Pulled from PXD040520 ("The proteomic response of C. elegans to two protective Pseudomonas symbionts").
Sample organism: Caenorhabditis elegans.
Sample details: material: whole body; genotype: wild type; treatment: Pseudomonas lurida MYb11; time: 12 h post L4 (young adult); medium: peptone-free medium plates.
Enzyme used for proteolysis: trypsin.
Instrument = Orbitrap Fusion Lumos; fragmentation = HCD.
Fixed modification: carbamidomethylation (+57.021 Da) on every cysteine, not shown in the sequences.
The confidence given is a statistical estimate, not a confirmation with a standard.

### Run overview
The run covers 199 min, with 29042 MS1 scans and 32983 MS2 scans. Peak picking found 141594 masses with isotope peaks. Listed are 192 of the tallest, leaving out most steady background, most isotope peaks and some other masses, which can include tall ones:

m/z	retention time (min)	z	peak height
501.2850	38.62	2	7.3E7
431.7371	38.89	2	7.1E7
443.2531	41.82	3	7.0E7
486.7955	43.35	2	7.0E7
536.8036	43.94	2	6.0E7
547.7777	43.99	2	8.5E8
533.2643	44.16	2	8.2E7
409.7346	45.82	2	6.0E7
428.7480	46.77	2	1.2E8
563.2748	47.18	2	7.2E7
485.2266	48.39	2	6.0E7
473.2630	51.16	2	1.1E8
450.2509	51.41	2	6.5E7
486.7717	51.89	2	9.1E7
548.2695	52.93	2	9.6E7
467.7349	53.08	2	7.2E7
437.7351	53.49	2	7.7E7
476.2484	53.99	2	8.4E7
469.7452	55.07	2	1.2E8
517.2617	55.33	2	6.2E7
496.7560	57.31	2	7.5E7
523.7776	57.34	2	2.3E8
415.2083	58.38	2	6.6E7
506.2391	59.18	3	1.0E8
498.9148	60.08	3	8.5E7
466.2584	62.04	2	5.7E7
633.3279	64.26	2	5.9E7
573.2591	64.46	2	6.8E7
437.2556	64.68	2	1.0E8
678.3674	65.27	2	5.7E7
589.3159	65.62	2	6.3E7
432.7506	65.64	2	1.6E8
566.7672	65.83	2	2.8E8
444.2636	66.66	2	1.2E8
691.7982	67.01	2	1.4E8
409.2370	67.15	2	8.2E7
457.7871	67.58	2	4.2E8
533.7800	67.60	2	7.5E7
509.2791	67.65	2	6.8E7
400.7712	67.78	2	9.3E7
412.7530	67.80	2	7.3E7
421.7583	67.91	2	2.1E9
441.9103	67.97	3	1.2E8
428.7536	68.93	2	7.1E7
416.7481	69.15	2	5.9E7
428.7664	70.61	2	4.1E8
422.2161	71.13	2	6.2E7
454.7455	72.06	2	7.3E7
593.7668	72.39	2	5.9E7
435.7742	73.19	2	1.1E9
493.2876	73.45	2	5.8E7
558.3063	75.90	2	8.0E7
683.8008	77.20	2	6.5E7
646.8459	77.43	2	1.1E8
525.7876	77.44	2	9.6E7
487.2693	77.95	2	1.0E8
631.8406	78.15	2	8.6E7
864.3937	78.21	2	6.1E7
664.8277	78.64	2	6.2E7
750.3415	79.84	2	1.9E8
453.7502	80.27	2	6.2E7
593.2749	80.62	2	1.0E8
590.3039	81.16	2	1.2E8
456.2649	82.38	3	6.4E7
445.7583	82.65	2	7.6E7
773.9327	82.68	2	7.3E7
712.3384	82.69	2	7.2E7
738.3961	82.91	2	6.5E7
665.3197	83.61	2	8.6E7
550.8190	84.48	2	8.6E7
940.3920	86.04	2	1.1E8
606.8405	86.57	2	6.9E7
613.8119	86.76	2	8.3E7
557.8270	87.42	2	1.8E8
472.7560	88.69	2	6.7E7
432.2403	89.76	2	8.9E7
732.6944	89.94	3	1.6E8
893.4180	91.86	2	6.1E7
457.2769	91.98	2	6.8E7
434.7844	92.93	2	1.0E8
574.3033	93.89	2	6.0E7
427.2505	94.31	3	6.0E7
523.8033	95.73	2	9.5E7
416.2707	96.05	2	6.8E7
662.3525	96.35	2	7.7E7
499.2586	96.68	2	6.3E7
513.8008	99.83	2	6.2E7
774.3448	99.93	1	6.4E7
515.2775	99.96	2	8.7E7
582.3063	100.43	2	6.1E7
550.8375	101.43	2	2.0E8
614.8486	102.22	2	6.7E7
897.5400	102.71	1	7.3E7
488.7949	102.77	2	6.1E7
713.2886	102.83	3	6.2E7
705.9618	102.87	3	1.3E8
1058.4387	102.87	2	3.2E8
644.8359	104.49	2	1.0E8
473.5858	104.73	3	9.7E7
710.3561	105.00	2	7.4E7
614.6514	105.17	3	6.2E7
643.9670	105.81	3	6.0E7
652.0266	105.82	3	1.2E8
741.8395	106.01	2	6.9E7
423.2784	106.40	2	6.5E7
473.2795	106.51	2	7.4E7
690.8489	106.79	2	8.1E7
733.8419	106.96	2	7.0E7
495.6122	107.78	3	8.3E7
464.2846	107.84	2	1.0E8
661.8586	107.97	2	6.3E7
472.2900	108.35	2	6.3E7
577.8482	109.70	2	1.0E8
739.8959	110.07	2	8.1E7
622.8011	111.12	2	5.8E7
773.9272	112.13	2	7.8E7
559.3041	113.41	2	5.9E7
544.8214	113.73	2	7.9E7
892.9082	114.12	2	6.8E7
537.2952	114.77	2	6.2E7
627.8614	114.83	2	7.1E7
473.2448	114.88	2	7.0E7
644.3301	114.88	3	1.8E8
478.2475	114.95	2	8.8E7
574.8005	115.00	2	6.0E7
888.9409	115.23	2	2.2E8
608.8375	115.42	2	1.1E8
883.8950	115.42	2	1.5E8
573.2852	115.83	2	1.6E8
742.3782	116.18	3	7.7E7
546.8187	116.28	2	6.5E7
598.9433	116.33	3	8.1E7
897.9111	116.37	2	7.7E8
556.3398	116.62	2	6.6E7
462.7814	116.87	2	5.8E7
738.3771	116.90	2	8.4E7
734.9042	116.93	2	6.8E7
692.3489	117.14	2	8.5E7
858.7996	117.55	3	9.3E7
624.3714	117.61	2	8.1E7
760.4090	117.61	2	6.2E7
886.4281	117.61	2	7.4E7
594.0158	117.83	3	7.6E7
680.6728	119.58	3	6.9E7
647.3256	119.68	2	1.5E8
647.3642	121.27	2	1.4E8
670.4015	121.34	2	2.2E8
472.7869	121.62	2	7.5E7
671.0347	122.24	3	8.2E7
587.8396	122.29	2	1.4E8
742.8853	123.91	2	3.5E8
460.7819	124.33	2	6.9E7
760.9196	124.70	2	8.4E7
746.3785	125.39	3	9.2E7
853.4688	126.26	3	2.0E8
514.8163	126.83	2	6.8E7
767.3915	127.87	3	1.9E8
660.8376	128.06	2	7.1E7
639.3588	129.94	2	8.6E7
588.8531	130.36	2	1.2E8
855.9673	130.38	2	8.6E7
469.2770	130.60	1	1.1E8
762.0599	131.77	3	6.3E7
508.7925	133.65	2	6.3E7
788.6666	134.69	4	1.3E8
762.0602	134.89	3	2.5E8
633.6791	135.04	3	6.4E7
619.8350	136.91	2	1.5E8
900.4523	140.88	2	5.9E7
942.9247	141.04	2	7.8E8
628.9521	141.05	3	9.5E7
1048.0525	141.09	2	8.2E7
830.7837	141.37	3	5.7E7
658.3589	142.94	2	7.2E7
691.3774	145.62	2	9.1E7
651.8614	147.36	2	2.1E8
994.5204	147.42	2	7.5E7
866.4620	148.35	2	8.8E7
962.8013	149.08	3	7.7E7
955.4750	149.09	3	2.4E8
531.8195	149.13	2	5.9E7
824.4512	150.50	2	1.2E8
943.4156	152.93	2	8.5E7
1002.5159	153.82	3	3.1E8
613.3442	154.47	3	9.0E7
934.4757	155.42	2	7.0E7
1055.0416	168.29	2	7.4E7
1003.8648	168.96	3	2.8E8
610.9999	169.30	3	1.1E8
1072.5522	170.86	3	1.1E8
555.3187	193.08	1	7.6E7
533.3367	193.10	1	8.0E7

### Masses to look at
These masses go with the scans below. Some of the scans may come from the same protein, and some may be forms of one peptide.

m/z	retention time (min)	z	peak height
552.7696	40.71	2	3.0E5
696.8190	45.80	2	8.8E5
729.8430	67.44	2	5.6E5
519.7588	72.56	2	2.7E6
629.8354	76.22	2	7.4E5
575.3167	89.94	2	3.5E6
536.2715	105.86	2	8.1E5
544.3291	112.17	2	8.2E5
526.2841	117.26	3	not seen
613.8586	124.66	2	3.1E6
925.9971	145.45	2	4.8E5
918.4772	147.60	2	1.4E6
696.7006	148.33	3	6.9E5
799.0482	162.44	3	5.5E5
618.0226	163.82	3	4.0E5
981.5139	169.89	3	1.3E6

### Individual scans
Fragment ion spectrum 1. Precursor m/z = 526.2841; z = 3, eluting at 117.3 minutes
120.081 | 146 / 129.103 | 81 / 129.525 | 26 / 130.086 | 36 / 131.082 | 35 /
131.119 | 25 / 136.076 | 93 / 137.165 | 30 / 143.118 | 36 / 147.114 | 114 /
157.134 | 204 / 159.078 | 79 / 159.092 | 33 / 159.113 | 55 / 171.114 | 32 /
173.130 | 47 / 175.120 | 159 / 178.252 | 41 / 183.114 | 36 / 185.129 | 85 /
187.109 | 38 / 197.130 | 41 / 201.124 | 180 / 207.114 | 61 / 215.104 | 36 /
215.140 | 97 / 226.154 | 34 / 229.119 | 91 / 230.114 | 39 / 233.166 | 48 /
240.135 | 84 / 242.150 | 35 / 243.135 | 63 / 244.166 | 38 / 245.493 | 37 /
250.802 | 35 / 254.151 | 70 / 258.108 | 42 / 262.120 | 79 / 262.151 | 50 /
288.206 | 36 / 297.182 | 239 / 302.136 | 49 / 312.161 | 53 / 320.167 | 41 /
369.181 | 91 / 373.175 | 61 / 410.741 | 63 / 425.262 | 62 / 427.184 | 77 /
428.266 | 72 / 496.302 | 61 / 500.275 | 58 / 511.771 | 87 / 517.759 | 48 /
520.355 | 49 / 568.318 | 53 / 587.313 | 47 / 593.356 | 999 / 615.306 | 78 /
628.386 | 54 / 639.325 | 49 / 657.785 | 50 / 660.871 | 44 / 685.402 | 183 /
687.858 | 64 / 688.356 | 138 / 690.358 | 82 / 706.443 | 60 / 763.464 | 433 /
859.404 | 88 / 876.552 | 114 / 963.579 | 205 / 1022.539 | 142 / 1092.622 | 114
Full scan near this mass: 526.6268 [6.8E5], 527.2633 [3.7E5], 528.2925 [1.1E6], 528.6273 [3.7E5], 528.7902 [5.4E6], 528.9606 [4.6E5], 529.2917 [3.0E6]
Peak identities:
- y1 +K, 147.114
- y4 +FLI, 520.355
- y6++ +YH, 410.741
- y8 +SD, 1022.539
- y8++, 511.771
- y9++ +I, 568.318
- b2 +AI, 185.129
- y1-H2O, 129.103
- y1-NH3, 130.086
- y11-H2O++, 687.858
- y11-NH3++, 688.356
- a2, 157.134
- immonium F, 120.081
- immonium Y, 136.076
Leading candidate: AIQEISDYHFLIK - firm
Protein: UDP-glucuronosyltransferase (ugt-49, Q17399)

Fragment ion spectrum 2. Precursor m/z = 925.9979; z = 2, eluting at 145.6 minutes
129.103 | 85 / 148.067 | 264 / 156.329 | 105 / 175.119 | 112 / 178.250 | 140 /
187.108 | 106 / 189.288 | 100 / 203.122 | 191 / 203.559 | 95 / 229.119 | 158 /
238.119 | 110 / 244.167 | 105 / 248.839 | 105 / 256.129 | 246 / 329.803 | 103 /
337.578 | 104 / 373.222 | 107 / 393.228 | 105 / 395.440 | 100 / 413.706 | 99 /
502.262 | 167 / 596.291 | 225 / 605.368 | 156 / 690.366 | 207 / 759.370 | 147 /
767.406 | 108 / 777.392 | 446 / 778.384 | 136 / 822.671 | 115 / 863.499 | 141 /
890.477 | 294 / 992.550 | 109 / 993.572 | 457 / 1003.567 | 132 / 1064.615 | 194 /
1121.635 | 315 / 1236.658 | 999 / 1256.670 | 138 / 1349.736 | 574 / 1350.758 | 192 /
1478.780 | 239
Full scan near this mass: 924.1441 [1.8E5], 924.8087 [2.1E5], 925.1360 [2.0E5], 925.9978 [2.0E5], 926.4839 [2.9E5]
Peak identities:
- y1 +R, 175.119
- y3 +AF, 393.228
- y5 +VL, 605.368
- y9, 993.572
- y10 +A, 1064.615
- y11 +G, 1121.635
- y12 +N(deam), 1236.658
- y13 +L, 1349.736
- y14 +E, 1478.780
- b2 +VS, 187.108
- b3-H2O, 256.129
- int(VE), 229.119
Leading candidate: VSSVELN(deam)GATSSIVLAFR - firm
Protein: Peptidase_M16 domain-containing protein (ucr-2.1, G5EDD1)

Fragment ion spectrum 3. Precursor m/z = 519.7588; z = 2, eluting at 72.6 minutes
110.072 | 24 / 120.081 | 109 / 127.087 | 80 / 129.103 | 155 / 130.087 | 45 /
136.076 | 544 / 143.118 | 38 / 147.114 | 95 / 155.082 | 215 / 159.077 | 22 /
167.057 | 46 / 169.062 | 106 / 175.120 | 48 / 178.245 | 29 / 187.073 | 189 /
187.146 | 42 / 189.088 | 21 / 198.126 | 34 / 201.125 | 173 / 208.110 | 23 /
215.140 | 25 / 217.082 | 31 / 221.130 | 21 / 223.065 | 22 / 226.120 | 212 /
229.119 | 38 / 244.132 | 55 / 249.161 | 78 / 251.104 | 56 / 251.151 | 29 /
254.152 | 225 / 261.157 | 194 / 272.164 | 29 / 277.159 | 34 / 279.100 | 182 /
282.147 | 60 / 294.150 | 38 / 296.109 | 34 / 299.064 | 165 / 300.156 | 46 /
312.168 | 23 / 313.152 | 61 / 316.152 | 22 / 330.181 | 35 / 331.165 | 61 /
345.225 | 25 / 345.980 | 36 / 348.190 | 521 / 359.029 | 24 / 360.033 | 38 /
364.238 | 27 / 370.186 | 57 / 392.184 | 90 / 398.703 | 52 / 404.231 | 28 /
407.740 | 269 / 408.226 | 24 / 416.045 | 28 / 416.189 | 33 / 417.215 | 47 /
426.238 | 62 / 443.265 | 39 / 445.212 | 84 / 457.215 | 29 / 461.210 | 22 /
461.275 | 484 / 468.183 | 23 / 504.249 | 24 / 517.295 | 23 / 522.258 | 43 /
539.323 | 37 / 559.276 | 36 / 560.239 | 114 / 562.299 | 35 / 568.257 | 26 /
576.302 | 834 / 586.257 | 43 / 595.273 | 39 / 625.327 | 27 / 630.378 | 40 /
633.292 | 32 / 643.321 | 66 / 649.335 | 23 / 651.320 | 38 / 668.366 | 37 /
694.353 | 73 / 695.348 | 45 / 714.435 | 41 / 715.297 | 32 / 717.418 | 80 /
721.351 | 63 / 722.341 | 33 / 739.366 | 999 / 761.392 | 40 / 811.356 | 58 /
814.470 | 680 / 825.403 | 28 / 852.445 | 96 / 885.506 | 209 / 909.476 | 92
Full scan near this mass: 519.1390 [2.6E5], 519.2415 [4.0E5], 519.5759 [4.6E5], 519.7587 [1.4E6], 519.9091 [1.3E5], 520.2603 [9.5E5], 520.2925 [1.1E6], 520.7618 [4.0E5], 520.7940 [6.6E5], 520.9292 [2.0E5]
Peak identities:
- y1 +K, 147.114
- y2 +N, 261.157
- y3 +S, 348.190
- y4 +I, 461.275
- y5 +D, 576.302
- y6 +Y, 739.366
- y6++, 370.186
- y7 +I, 852.445
- y8 +G, 909.476
- b2 +EG, 187.073
- b3 +I, 300.156
- y1-H2O, 129.103
- y1-NH3, 130.087
- y2-NH3, 244.132
- y3-H2O, 330.181
- y3-NH3, 331.165
- y4-H2O, 443.265
- y5-NH3, 559.276
- y6-H2O, 721.351
- y6-NH3, 722.341
- b2-H2O, 169.062
- b3-H2O, 282.147
- b4-H2O, 445.212
- b5-H2O, 560.239
- a2, 159.077
- a3, 272.164
- int(IS), 201.125
- int(DI), 229.119
- int(YD-CO), 251.104
- int(YD), 279.100
- int(DIS), 316.152
- int(IYD), 392.184
- immonium Y, 136.076
Leading candidate: EGIYDISNK - firm
Protein: Probable arginine kinase ZC434.8 (ZC434.8, Q27535)
Looks chimeric with: GPAPSLQLEK, charge 2, m/z 520.29; its peaks: b2 155.082, b3 226.120, y6 717.418, y7 814.470, y8 885.506

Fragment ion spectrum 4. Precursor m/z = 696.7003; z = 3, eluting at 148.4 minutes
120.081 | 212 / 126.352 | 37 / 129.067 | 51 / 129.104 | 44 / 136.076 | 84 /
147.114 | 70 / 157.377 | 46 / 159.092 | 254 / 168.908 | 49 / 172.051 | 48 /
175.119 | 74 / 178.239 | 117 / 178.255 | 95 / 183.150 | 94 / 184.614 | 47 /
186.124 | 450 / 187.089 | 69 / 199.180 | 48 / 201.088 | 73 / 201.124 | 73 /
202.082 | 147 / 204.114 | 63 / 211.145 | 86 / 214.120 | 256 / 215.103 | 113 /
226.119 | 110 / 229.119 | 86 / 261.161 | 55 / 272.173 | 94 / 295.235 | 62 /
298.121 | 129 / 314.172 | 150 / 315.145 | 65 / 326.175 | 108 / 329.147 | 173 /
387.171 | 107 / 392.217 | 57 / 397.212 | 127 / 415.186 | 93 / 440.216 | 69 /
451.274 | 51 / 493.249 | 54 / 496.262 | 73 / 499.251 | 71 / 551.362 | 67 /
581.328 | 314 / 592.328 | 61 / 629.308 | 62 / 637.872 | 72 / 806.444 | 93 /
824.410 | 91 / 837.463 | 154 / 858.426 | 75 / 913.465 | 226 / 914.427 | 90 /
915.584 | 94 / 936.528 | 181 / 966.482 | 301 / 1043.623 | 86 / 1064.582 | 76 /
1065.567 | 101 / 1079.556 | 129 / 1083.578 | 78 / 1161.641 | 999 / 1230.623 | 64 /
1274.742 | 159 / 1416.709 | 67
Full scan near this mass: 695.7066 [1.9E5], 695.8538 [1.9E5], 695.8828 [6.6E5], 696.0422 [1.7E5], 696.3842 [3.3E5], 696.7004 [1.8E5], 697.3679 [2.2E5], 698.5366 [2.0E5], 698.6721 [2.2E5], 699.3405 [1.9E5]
Peak identities:
- y1 +R, 175.119
- y2 +P, 272.173
- y4 +SH, 496.262
- y7 +DIL, 837.463
- y8 +V, 936.528
- y9 +Q, 1064.582
- y10 +P, 1161.641
- y10++, 581.328
- y11 +L, 1274.742
- y11++, 637.872
- b2 +NV, 214.120
- b3 +D, 329.147
- b5 +VA, 499.251
- y5-NH3, 592.328
- a2, 186.124
- int(LP-CO), 183.150
- int(AE), 201.088
- int(LS), 201.124
- int(LP), 211.145
- int(VD), 215.103
- int(PQ), 226.119
- int(DI), 229.119
- int(VDV), 314.172
- int(AEW), 387.171
- int(DVAE), 415.186
- int(PQVD), 440.216
- immonium W, 159.092
Leading candidate: NVDVAEWLPQVDILSHPR - firm
Protein: UDP-glucuronosyltransferase (ugt-49, Q17399)

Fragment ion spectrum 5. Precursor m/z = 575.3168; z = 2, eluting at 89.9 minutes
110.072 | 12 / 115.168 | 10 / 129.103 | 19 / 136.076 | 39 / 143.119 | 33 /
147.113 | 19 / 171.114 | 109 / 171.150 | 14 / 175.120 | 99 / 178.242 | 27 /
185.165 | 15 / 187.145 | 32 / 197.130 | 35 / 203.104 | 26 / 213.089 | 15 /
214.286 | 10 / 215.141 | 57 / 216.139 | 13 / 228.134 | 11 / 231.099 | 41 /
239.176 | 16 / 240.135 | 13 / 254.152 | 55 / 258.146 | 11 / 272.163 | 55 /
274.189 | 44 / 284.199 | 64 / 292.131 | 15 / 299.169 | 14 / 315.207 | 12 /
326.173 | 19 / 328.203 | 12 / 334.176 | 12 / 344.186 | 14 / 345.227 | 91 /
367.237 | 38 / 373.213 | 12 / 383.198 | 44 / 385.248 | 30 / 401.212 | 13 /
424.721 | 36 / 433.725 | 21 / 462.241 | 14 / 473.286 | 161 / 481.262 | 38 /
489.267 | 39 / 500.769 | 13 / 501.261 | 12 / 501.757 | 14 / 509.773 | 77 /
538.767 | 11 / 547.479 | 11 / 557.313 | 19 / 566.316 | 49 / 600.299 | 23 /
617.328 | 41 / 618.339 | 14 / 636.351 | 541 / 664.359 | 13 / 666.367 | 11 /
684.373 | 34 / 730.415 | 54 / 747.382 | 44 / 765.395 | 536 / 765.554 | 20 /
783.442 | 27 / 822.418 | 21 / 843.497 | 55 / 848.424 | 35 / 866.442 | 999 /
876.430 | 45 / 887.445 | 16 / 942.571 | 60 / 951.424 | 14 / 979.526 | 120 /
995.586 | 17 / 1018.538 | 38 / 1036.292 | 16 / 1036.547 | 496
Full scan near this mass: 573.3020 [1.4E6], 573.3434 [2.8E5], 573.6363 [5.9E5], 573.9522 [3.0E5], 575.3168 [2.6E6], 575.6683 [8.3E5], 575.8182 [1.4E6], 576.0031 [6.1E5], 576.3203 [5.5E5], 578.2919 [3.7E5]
Peak identities:
- y1 +R, 175.120
- y2 +V, 274.189
- y3 +A, 345.227
- y4 +Q, 473.286
- y5 +Y, 636.351
- y6 +E, 765.395
- y6++, 383.198
- y7 +T, 866.442
- y7++, 433.725
- y8 +L, 979.526
- y9 +G, 1036.547
- b2 +LG, 171.114
- b3 +L, 284.199
- b4 +T, 385.248
- y3-NH3, 328.203
- y6-H2O, 747.382
- y7-H2O, 848.424
- y7-H2O++, 424.721
- y8-H2O++, 481.262
- y9-H2O, 1018.538
- y9-H2O++, 509.773
- b4-H2O, 367.237
- a2, 143.119
- prec-H2O++, 566.316
- int(LT-CO), 187.145
- int(LT-H2O), 197.130
- int(TE-CO), 203.104
- int(TE-H2O), 213.089
- int(LT), 215.141
- int(TE), 231.099
- int(GLT-H2O), 254.152
- int(GLT), 272.163
- int(YQ), 292.131
- int(LTE-H2O), 326.173
- int(LTE), 344.186
- int(YQAV), 462.241
- immonium Y, 136.076
Leading candidate: LGLTEYQAVR - firm
Protein: Probable arginine kinase ZC434.8 (ZC434.8, Q27535)

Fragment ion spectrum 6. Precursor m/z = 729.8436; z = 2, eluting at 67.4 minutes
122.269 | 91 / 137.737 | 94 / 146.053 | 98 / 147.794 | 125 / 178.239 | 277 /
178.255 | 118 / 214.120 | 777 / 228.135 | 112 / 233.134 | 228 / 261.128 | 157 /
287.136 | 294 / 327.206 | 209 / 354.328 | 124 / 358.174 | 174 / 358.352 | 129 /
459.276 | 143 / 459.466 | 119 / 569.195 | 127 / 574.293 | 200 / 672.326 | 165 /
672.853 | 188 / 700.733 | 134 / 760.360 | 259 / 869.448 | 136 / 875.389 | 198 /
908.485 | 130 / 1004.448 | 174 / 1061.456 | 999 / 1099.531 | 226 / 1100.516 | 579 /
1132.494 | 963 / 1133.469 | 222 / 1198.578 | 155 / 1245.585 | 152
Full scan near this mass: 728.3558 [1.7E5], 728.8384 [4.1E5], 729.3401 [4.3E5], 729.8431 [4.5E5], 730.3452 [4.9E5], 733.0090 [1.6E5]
Peak identities:
- y5, 459.276
- y6 +D, 574.293
- y8 +AD, 760.360
- y9 +D, 875.389
- y10 +E, 1004.448
- y11 +G, 1061.456
- y12 +A, 1132.494
- y13 +I, 1245.585
- b2 +VN, 214.120
- b3 +I, 327.206
- int(NI), 228.135
Leading candidate: VNIAGEDADDAGGVR - firm
Protein: HECT domain-containing protein (herc-1, Q9BL11)

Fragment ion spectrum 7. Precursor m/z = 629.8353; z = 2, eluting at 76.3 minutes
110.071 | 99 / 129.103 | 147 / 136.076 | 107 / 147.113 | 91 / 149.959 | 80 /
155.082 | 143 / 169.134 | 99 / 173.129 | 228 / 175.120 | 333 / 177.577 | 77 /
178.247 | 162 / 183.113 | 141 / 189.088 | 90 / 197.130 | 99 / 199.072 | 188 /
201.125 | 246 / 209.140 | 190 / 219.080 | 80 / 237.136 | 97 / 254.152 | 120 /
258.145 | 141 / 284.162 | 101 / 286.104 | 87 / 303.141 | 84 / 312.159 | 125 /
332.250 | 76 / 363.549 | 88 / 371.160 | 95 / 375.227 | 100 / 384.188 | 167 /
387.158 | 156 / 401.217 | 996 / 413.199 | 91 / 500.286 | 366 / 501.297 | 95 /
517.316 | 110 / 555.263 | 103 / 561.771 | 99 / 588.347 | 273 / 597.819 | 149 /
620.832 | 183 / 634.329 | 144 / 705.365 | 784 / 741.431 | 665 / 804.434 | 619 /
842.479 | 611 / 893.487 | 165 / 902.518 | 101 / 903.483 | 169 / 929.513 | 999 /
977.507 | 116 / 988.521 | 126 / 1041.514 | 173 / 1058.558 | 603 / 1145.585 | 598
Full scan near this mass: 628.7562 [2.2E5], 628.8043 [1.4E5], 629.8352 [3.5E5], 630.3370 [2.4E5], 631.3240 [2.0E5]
Peak identities:
- y1 +R, 175.120
- y3 +PE, 401.217
- y4 +V, 500.286
- y6 +IQ, 741.431
- y7 +T, 842.479
- y8 +S, 929.513
- y9 +E, 1058.558
- y10 +S, 1145.585
- b2 +LS, 201.125
- y3-NH3, 384.188
- b2-H2O, 183.113
- b3-H2O, 312.159
- a2, 173.129
- prec-H2O++, 620.832
- int(VP-CO), 169.134
- int(ST), 189.088
- int(VP), 197.130
Leading candidate: LSESTIQVPER - firm
Protein: HECT domain-containing protein (herc-1, Q9BL11)

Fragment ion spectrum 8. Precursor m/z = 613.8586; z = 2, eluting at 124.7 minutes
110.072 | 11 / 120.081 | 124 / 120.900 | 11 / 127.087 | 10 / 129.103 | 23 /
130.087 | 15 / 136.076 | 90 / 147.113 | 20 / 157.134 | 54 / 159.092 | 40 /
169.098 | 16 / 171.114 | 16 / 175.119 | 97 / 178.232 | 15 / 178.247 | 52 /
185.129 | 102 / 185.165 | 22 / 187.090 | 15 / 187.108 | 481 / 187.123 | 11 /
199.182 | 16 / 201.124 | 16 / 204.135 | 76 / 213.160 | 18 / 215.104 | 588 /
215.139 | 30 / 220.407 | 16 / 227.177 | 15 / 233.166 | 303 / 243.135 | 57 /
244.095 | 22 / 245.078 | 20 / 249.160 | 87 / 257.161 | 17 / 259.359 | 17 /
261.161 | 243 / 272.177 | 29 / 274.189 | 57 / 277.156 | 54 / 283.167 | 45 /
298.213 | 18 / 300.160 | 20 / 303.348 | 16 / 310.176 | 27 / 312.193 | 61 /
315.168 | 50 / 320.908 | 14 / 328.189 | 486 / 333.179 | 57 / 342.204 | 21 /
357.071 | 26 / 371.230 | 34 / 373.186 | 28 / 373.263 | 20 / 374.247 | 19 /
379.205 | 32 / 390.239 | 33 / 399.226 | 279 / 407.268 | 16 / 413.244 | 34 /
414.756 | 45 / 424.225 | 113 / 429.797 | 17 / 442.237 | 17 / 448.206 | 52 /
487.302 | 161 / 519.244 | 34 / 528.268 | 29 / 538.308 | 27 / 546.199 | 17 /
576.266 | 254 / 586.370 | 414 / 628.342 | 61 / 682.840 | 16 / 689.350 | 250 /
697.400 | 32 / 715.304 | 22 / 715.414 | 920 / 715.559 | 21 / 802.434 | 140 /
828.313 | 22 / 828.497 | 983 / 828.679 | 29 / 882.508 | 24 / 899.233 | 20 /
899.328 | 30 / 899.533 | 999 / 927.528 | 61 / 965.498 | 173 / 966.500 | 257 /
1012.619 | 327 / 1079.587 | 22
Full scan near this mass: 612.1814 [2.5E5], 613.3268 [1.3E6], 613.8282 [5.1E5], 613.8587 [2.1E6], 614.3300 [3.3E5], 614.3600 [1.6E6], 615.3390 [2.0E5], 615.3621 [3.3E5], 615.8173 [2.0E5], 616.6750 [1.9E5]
Peak identities:
- y1 +R, 175.119
- y2 +V, 274.189
- y4 +NV, 487.302
- y5 +V, 586.370
- y6 +E, 715.414
- y7 +I, 828.497
- y7++, 414.756
- y8 +A, 899.533
- y9 +L, 1012.619
- b2 +DV, 215.104
- b3 +L, 328.189
- b4 +A, 399.226
- y2-NH3, 257.161
- y6-H2O, 697.400
- y8-NH3, 882.508
- b3-H2O, 310.176
- a2, 187.108
- a4, 371.230
- int(LA-CO), 157.134
- int(LA), 185.129
- int(VL-CO), 185.165
- int(VL), 213.160
- int(IE-CO), 215.139
- int(IE), 243.135
- int(LAI), 298.213
- int(IEV), 342.204
- int(AIEV), 413.244
Leading candidate: DVLAIEVNVVR - firm
Protein: Peptidase_M16 domain-containing protein (ucr-2.1, G5EDD1)
Looks chimeric with: FLYLLGADEGK, charge 2, m/z 613.33; its peaks: y1 147.113, y2 204.135, b2 261.161, y3 333.179, b3 424.225, y4 448.206, y5 519.244, y6 576.266, y7 689.350, y8 802.434, y9 965.498

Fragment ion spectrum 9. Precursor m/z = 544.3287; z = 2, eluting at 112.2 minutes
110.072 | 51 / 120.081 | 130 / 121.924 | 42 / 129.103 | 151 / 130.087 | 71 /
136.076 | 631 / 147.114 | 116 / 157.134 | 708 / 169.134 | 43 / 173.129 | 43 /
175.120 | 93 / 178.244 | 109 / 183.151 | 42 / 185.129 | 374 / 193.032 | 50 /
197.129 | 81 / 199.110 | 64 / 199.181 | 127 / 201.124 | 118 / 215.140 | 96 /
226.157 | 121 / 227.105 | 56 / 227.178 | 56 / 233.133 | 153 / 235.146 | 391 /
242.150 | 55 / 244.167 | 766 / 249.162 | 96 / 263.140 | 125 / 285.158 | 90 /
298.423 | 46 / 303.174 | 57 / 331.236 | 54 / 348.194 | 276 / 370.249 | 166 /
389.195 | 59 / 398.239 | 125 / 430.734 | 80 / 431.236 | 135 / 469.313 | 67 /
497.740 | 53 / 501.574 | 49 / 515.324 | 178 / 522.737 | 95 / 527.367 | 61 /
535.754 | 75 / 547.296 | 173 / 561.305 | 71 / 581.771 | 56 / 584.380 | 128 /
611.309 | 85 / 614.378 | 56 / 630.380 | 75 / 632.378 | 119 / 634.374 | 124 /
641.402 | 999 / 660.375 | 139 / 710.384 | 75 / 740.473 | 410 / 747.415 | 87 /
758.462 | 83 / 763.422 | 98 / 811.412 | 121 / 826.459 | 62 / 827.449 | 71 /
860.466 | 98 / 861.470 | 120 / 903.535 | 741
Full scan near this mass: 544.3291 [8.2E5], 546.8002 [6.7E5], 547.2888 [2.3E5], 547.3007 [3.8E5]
Peak identities:
- y1 +K, 147.114
- y2 +P, 244.167
- y6, 584.380
- y7 +G, 641.402
- y8 +V, 740.473
- y9 +Y, 903.535
- b2 +AI, 185.129
- b3 +Y, 348.194
- b6 +VGG, 561.305
- y1-H2O, 129.103
- y1-NH3, 130.087
- y2-H2O, 226.157
- a2, 157.134
- int(YV-CO), 235.146
- int(YV), 263.140
- int(GGLG), 285.158
- immonium Y, 136.076
Leading candidate: AIYVGGLGIPK - firm
Protein: UDP-glucuronosyltransferase (ugt-49, Q17399)

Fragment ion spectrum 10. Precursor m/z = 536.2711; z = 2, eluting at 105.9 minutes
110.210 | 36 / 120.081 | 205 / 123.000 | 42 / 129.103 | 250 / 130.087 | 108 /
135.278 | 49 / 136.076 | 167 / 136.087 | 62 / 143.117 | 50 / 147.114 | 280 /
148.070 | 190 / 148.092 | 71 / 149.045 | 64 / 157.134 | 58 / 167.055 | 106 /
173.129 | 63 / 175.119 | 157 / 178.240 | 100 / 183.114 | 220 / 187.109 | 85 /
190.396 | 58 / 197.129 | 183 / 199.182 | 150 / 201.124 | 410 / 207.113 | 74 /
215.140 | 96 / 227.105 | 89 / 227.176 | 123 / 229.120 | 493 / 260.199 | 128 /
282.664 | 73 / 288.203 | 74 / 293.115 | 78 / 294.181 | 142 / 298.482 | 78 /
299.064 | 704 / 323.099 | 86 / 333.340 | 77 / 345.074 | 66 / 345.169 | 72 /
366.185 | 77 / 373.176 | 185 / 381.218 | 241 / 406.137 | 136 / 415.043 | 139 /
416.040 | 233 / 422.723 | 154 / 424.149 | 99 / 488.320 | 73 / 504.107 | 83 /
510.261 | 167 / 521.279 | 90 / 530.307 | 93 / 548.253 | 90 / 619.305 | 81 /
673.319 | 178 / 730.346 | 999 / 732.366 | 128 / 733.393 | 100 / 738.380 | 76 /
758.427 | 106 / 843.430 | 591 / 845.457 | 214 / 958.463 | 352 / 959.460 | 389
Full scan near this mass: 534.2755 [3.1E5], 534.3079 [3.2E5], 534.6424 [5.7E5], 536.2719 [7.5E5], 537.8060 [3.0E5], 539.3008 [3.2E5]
Peak identities:
- y1 +K, 147.114
- y2 +F, 294.181
- y3 +S, 381.218
- y4 +E, 510.261
- y5 +Y, 673.319
- y6 +G, 730.346
- y7 +I, 843.430
- y8 +D, 958.463
- b2 +LD, 229.120
- y1-H2O, 129.103
- y1-NH3, 130.087
- a2, 201.124
- int(YE), 293.115
- immonium F, 120.081
- immonium Y, 136.076
- y8 iso1, 959.460
Leading candidate: LDIGYESFK - firm
Protein: UDP-glucuronosyltransferase (ugt-49, Q17399)

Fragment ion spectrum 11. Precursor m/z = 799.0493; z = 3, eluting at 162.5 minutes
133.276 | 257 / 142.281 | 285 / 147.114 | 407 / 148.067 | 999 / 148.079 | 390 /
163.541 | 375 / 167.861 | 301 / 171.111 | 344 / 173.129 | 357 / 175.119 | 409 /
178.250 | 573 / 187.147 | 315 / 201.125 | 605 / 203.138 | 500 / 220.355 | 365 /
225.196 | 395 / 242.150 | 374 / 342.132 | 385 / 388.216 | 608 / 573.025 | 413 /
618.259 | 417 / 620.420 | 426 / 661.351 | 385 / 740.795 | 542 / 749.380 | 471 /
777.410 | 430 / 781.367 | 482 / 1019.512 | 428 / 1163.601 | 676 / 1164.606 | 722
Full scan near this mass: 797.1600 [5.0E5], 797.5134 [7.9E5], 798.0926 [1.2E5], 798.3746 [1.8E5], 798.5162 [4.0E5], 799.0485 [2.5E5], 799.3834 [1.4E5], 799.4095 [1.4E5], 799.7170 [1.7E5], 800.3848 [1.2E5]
Peak identities: no ion series assigned
Leading candidate: no peptide assigned

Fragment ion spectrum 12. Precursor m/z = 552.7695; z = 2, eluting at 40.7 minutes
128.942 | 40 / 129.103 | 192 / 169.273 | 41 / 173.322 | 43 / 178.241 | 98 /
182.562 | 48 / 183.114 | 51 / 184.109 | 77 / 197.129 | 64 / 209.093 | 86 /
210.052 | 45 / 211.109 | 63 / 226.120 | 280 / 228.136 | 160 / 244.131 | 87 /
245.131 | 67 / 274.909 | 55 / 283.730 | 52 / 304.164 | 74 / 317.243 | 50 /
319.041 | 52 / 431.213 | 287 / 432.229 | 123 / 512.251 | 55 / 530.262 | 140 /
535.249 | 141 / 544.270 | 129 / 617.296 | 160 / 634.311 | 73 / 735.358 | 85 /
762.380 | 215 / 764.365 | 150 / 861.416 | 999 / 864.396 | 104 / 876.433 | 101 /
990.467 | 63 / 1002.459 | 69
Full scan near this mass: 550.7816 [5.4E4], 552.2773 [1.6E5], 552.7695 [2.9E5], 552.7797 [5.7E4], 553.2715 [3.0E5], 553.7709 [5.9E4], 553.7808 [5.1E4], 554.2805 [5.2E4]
Peak identities:
- y2 +ER, 304.164
- y4 +PE, 530.262
- y5 +S, 617.296
- y6 +F, 764.365
- y7 +P, 861.416
- y7++, 431.213
- b2 +DK, 244.131
- y4-H2O, 512.251
- b2-H2O, 226.120
- int(PF), 245.131
Leading candidate: DKPFSPEER - firm
Protein: UDP-glucuronosyltransferase (ugt-49, Q17399)

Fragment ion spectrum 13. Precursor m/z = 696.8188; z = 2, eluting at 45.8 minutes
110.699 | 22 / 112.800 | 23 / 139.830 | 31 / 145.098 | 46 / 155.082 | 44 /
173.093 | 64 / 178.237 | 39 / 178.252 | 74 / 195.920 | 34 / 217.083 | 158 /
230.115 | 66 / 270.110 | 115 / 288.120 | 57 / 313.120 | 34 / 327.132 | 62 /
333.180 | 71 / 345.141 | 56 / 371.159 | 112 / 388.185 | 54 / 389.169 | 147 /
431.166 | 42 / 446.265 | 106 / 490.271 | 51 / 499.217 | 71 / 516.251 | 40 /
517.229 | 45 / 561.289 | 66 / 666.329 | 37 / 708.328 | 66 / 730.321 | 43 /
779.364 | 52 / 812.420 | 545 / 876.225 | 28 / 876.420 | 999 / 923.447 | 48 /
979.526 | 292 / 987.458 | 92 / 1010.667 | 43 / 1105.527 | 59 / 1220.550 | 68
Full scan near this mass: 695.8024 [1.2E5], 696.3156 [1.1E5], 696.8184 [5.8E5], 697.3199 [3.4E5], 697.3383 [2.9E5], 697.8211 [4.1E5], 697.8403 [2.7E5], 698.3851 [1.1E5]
Peak identities:
- y3 +GEK, 333.180
- y4 +L, 446.265
- y5 +D, 561.289
- y6 +M(ox), 708.328
- y7 +A, 779.364
- y8 +P, 876.420
- y10 +TQ, 1105.527
- y11 +D, 1220.550
- b2 +AT, 173.093
- b3 +D, 288.120
- b4 +T, 389.169
- b5 +Q, 517.229
- y8-CH4SO, 812.420
- y9-NH3, 987.458
- b2-H2O, 155.082
- b3-H2O, 270.110
- b4-H2O, 371.159
- b5-H2O, 499.217
- a2, 145.098
- int(TD), 217.083
- int(TQ), 230.115
- int(DTQ-H2O), 327.132
- int(DTQ), 345.141
Leading candidate: ATDTQPAM(ox)DLGEK - firm
Protein: Probable arginine kinase ZC434.8 (ZC434.8, Q27535)

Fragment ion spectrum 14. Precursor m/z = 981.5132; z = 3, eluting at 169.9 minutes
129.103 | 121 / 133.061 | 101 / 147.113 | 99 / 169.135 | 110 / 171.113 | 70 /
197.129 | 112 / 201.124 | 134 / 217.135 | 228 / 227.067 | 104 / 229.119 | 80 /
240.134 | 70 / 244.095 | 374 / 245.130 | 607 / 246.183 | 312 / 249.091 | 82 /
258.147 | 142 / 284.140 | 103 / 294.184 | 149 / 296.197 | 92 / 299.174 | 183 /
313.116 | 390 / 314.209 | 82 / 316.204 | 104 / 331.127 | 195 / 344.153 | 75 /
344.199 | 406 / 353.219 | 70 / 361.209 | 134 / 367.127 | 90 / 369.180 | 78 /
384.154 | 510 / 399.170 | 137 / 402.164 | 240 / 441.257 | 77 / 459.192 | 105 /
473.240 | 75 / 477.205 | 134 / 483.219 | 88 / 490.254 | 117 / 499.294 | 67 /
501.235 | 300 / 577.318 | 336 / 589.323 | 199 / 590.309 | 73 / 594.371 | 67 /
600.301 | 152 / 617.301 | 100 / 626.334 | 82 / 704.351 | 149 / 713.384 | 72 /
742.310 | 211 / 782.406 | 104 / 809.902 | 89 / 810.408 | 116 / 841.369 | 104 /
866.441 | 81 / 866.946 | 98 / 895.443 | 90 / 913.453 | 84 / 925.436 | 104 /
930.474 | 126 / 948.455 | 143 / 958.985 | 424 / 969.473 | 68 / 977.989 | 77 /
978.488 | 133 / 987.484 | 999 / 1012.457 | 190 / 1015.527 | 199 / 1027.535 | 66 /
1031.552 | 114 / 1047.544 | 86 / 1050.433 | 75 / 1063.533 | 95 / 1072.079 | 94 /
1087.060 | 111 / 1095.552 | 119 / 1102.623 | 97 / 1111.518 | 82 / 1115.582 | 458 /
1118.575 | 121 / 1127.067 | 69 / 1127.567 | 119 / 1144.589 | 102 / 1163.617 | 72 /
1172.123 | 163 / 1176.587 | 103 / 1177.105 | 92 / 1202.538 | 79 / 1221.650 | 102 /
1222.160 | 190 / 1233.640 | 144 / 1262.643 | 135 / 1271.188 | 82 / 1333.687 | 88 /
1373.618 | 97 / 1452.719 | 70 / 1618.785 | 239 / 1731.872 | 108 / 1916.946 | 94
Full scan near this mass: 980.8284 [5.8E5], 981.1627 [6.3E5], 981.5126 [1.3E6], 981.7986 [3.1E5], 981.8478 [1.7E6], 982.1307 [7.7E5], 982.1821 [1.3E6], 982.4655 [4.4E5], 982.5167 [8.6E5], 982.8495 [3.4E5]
Peak identities:
- y1 +K, 147.113
- y2 +V, 246.183
- y3 +D, 361.209
- y4 +E, 490.254
- y5 +V, 589.323
- y6 +D, 704.351
- y8 +PW, 987.484
- y9 +K, 1115.582
- y10 +F, 1262.643
- y11 +A, 1333.687
- y14 +GNN, 1618.785
- y14++, 809.902
- y15 +L, 1731.872
- y15++, 866.441
- y16++ +Q, 930.474
- y17 +G, 1916.946
- y17++, 958.985
- y18++ +L, 1015.527
- y19++ +L, 1072.079
- y21++ +LS, 1172.123
- y22++ +V, 1221.650
- y23++ +V, 1271.188
- b2 +DQ, 244.095
- b3 +S, 331.127
- b4 +A, 402.164
- b5 +V, 501.235
- b6 +V, 600.301
- b7 +L, 713.384
- y1-H2O, 129.103
- y8-H2O, 969.473
- y21-NH3++, 1163.617
- b2-NH3, 227.067
- b3-H2O, 313.116
- b4-H2O, 384.154
- b5-H2O, 483.219
- b8-H2O, 782.406
- a5, 473.240
- int(AV), 171.113
- int(LS), 201.124
- int(VE), 229.119
- int(SAV-H2O), 240.134
- int(SAV), 258.147
- int(PW), 284.140
- int(LSL-H2O), 296.197
- int(LGQ), 299.174
- int(LSL), 314.209
- int(PWD), 399.170
- int(PWDVED), 742.310
- y14++ iso1, 810.408
- y15++ iso1, 866.946
- y22++ iso1, 1222.160
Leading candidate: DQSAVVLSLLGQLGNNAFKPWDVEDVK - firm
Protein: Peptidase_M16 domain-containing protein (ucr-2.1, G5EDD1)

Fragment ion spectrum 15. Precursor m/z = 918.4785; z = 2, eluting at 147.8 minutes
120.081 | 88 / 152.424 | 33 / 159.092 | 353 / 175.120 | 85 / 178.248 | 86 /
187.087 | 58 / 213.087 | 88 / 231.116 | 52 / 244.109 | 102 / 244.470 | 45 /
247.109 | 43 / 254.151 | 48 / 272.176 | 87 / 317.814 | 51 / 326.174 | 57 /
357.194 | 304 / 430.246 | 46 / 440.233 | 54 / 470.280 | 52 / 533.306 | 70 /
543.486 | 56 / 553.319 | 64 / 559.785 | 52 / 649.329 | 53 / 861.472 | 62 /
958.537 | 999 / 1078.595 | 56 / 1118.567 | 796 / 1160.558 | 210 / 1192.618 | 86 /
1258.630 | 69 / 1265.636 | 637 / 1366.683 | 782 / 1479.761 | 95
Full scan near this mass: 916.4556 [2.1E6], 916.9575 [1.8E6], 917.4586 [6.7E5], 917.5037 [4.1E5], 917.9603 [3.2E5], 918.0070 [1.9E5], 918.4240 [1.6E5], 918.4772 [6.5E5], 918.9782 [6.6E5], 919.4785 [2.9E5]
Peak identities:
- y1 +R, 175.120
- y5, 533.306
- y9, 958.537
- y10 +C, 1118.567
- y10++, 559.785
- y11 +F, 1265.636
- y12 +T, 1366.683
- y13 +L, 1479.761
- b3 +LGW, 357.194
- b4 +L, 470.280
- b5-H2O, 553.319
- int(GW), 244.109
- immonium F, 120.081
- immonium W, 159.092
Leading candidate: LGWLTFCPTNLGTTVR - firm
Protein: Probable arginine kinase ZC434.8 (ZC434.8, Q27535)

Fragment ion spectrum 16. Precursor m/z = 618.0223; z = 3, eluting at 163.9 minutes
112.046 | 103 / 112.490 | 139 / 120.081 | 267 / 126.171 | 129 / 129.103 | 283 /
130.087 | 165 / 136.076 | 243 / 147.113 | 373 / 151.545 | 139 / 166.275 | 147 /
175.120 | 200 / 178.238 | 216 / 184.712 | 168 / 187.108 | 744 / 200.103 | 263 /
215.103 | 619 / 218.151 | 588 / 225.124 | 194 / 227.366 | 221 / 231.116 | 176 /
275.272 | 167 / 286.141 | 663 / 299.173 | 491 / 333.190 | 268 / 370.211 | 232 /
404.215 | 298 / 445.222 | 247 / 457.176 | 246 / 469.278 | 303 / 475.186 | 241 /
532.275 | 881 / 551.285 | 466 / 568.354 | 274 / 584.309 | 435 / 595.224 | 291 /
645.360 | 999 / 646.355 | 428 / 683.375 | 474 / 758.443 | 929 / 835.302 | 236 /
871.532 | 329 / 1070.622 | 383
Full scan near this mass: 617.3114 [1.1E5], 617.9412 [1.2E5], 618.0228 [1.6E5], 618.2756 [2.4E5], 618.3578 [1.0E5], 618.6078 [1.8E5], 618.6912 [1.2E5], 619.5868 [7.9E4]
Peak identities:
- y1 +K, 147.113
- y5, 532.275
- y6 +L, 645.360
- y7 +L, 758.443
- y8 +I, 871.532
- y10 +AQ, 1070.622
- b2 +DV, 215.103
- b3 +A, 286.141
- b6 +VQA, 584.309
- b7 +V, 683.375
- y1-H2O, 129.103
- y1-NH3, 130.087
- a2, 187.108
- int(QA), 200.103
- int(AVQ), 299.173
- int(AVQA), 370.211
Leading candidate: DVAVQAVVAQILLN(deam)AAQK - fair; alternatively DVAVQAVVAQILLNAAQ(deam)K - speculative
Protein: Peptidase_M16 domain-containing protein (ucr-2.1, G5EDD1)

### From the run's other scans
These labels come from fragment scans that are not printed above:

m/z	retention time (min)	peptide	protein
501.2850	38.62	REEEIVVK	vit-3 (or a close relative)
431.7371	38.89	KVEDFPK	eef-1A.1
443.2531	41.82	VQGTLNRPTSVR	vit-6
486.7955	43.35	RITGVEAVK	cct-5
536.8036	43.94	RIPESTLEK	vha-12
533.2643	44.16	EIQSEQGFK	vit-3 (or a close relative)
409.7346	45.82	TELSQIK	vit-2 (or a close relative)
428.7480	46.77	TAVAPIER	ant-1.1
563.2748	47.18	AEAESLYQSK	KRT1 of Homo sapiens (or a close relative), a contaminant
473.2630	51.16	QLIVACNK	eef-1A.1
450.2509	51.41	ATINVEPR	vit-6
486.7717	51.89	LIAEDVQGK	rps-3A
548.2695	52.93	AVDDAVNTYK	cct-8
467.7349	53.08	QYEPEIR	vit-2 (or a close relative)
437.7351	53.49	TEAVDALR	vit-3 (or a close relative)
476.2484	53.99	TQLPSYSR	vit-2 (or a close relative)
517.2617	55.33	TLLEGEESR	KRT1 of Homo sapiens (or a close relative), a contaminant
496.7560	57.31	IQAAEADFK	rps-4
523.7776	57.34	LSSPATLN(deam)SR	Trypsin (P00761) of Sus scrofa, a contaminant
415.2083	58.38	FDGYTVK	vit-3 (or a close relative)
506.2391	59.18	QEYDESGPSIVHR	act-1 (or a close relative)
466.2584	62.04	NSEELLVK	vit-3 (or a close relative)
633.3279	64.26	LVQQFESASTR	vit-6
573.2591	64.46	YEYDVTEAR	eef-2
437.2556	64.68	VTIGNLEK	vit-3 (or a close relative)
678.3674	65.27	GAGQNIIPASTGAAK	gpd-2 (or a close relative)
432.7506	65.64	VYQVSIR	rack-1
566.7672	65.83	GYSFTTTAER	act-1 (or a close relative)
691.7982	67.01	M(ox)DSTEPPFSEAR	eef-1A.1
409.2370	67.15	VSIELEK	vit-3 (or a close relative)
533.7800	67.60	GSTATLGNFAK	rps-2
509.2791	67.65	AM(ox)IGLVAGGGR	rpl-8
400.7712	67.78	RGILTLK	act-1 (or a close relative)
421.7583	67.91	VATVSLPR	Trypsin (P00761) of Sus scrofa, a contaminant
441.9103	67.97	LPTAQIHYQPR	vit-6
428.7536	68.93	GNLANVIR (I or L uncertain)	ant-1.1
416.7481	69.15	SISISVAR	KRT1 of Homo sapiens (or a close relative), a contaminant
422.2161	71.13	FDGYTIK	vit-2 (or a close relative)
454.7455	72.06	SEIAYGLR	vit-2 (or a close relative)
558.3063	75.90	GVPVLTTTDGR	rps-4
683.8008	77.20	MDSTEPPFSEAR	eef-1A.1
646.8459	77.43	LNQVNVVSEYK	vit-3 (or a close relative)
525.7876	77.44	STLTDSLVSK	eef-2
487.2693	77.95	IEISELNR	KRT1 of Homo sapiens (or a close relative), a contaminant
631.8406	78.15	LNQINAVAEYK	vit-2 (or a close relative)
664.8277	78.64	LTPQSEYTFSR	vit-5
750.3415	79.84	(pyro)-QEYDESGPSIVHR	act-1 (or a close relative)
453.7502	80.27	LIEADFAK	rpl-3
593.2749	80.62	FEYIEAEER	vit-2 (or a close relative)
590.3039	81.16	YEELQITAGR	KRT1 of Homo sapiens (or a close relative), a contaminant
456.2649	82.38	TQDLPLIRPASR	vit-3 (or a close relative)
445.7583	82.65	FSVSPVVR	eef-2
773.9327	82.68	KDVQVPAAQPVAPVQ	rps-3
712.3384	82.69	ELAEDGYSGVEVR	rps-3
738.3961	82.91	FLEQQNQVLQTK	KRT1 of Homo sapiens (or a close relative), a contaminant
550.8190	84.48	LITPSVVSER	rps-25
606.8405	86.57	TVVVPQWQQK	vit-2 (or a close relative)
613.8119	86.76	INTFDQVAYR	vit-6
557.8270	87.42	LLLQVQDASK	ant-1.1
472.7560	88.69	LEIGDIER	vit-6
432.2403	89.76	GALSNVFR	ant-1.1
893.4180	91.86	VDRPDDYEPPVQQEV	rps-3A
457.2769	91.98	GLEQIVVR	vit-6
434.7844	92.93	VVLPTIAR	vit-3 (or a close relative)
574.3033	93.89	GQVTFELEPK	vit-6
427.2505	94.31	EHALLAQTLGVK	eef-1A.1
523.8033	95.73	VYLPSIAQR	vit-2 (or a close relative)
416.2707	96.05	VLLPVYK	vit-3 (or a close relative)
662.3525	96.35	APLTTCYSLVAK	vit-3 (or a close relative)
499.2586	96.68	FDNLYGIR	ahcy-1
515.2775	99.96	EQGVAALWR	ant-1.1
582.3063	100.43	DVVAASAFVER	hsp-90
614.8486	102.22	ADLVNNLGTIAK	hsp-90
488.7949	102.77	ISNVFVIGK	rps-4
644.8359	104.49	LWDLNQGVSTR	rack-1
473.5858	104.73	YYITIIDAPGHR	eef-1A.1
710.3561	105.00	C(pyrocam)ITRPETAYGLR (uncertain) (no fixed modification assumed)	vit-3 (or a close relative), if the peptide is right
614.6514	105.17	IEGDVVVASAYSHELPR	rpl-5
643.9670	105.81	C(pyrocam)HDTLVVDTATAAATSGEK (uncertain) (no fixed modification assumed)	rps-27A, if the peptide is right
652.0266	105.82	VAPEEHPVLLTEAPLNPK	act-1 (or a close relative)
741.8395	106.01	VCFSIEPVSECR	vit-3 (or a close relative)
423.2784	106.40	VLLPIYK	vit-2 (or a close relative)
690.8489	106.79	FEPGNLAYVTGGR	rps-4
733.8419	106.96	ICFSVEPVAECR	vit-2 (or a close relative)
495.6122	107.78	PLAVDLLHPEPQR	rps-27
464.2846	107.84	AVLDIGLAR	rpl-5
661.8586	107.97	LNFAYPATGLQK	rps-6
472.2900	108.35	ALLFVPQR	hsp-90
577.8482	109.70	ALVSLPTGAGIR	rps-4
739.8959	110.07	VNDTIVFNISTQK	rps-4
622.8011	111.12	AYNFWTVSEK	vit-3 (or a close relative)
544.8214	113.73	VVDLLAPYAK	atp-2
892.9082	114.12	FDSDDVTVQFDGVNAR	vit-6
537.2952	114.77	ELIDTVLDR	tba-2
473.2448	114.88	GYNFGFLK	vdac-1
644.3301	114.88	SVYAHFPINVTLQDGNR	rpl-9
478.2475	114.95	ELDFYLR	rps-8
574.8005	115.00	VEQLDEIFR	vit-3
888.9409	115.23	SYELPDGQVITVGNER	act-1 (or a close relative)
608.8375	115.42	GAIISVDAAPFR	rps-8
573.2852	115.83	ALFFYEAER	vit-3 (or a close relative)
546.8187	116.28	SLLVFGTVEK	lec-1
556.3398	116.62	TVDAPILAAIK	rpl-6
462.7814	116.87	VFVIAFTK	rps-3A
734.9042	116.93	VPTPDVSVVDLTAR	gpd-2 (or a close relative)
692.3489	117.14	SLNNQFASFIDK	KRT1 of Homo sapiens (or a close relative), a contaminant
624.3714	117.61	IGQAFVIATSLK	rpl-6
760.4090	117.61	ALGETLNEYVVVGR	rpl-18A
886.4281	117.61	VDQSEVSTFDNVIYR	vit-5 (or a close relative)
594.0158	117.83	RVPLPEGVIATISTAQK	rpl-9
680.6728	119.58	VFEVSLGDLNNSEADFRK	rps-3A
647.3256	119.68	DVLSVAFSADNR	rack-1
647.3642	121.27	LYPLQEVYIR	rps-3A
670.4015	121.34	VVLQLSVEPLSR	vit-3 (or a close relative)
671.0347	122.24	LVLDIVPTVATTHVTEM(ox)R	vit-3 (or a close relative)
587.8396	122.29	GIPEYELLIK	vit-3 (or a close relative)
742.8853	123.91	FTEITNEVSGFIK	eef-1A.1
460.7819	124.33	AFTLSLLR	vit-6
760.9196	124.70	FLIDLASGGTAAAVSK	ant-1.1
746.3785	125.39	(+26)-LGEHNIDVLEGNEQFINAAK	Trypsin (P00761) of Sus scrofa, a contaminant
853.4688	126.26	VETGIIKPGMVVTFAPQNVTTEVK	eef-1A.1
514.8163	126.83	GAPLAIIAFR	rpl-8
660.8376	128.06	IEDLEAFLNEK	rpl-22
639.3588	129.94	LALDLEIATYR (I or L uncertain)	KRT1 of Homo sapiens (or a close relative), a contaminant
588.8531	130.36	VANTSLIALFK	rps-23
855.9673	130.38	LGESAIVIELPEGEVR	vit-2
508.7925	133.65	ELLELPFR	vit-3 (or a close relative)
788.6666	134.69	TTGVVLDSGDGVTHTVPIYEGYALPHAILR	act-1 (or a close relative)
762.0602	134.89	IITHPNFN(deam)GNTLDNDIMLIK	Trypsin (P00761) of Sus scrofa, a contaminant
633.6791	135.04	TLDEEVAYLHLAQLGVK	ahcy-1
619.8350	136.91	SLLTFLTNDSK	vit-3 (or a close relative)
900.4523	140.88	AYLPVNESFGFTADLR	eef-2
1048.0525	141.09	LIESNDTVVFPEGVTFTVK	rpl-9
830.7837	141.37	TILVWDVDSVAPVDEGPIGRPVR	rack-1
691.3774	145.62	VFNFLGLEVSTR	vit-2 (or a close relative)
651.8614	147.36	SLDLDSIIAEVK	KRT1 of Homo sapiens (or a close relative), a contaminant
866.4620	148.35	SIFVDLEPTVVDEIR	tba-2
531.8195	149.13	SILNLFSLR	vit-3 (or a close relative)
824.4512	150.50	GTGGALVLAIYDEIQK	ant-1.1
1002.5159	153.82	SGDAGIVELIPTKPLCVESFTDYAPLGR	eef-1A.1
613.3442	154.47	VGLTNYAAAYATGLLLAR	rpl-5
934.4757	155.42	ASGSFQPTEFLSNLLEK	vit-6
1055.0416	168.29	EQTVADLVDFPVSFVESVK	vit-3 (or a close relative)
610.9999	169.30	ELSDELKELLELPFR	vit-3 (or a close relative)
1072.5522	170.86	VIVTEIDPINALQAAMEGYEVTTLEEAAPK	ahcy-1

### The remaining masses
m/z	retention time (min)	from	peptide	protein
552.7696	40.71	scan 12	DKPFSPEER	ugt-49
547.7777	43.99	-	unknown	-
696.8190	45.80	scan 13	ATDTQPAM(ox)DLGEK	ZC434.8
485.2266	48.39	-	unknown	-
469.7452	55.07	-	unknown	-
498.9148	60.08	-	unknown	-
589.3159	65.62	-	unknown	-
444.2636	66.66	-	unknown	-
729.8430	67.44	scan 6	VNIAGEDADDAGGVR	herc-1
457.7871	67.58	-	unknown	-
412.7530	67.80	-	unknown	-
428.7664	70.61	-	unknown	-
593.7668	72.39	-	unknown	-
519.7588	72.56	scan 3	EGIYDISNK	ZC434.8
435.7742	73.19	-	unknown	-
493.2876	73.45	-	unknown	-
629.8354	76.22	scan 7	LSESTIQVPER	herc-1
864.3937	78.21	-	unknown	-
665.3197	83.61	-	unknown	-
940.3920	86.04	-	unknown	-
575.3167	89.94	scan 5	LGLTEYQAVR	ZC434.8
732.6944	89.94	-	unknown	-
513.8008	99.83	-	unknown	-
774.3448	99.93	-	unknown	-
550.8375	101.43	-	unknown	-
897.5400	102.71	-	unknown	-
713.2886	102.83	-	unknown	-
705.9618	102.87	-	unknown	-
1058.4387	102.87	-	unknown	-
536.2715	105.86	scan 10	LDIGYESFK	ugt-49
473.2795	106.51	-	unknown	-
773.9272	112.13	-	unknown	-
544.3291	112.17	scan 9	AIYVGGLGIPK	ugt-49
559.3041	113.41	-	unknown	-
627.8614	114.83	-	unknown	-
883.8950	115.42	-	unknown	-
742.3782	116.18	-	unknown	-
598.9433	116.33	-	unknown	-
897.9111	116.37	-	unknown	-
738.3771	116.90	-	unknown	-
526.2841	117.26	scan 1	AIQEISDYHFLIK	ugt-49
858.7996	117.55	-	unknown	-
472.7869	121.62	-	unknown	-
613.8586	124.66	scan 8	DVLAIEVNVVR	ucr-2.1
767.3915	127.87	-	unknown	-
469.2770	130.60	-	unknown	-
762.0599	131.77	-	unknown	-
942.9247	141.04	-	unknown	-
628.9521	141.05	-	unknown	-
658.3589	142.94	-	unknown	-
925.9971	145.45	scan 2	VSSVELN(deam)GATSSIVLAFR	ucr-2.1
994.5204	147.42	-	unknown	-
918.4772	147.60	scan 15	LGWLTFCPTNLGTTVR	ZC434.8
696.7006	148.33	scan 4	NVDVAEWLPQVDILSHPR	ugt-49
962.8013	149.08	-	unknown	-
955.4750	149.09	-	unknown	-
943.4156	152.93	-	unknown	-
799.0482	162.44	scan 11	unknown	-
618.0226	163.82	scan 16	DVAVQAVVAQILLN(deam)AAQK (site uncertain)	ucr-2.1
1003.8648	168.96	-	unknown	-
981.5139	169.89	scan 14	DQSAVVLSLLGQLGNNAFKPWDVEDVK	ucr-2.1
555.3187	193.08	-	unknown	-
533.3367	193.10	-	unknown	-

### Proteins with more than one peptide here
- Scans 1, 4, 9, 10 and 12: 5 peptides of UDP-glucuronosyltransferase (ugt-49, Q17399). These scans cover residues 259-269, 314-326, 343-360, 411-419 and 444-452 of its 525 residues.
- Scans 2, 8, 14 and 16: 4 peptides of Peptidase_M16 domain-containing protein (ucr-2.1, G5EDD1). These scans cover residues 50-67, 118-155 and 279-296 of its 424 residues.
- Scans 3, 5, 13 and 15: 4 peptides of Probable arginine kinase ZC434.8 (ZC434.8, Q27535). These scans cover residues 96-108, 269-284, 323-331 and 334-343 of its 360 residues.
- Scans 6 and 7: 2 peptides of HECT domain-containing protein (herc-1, Q9BL11). These scans cover residues 20-30 and 698-712 of its 1019 residues.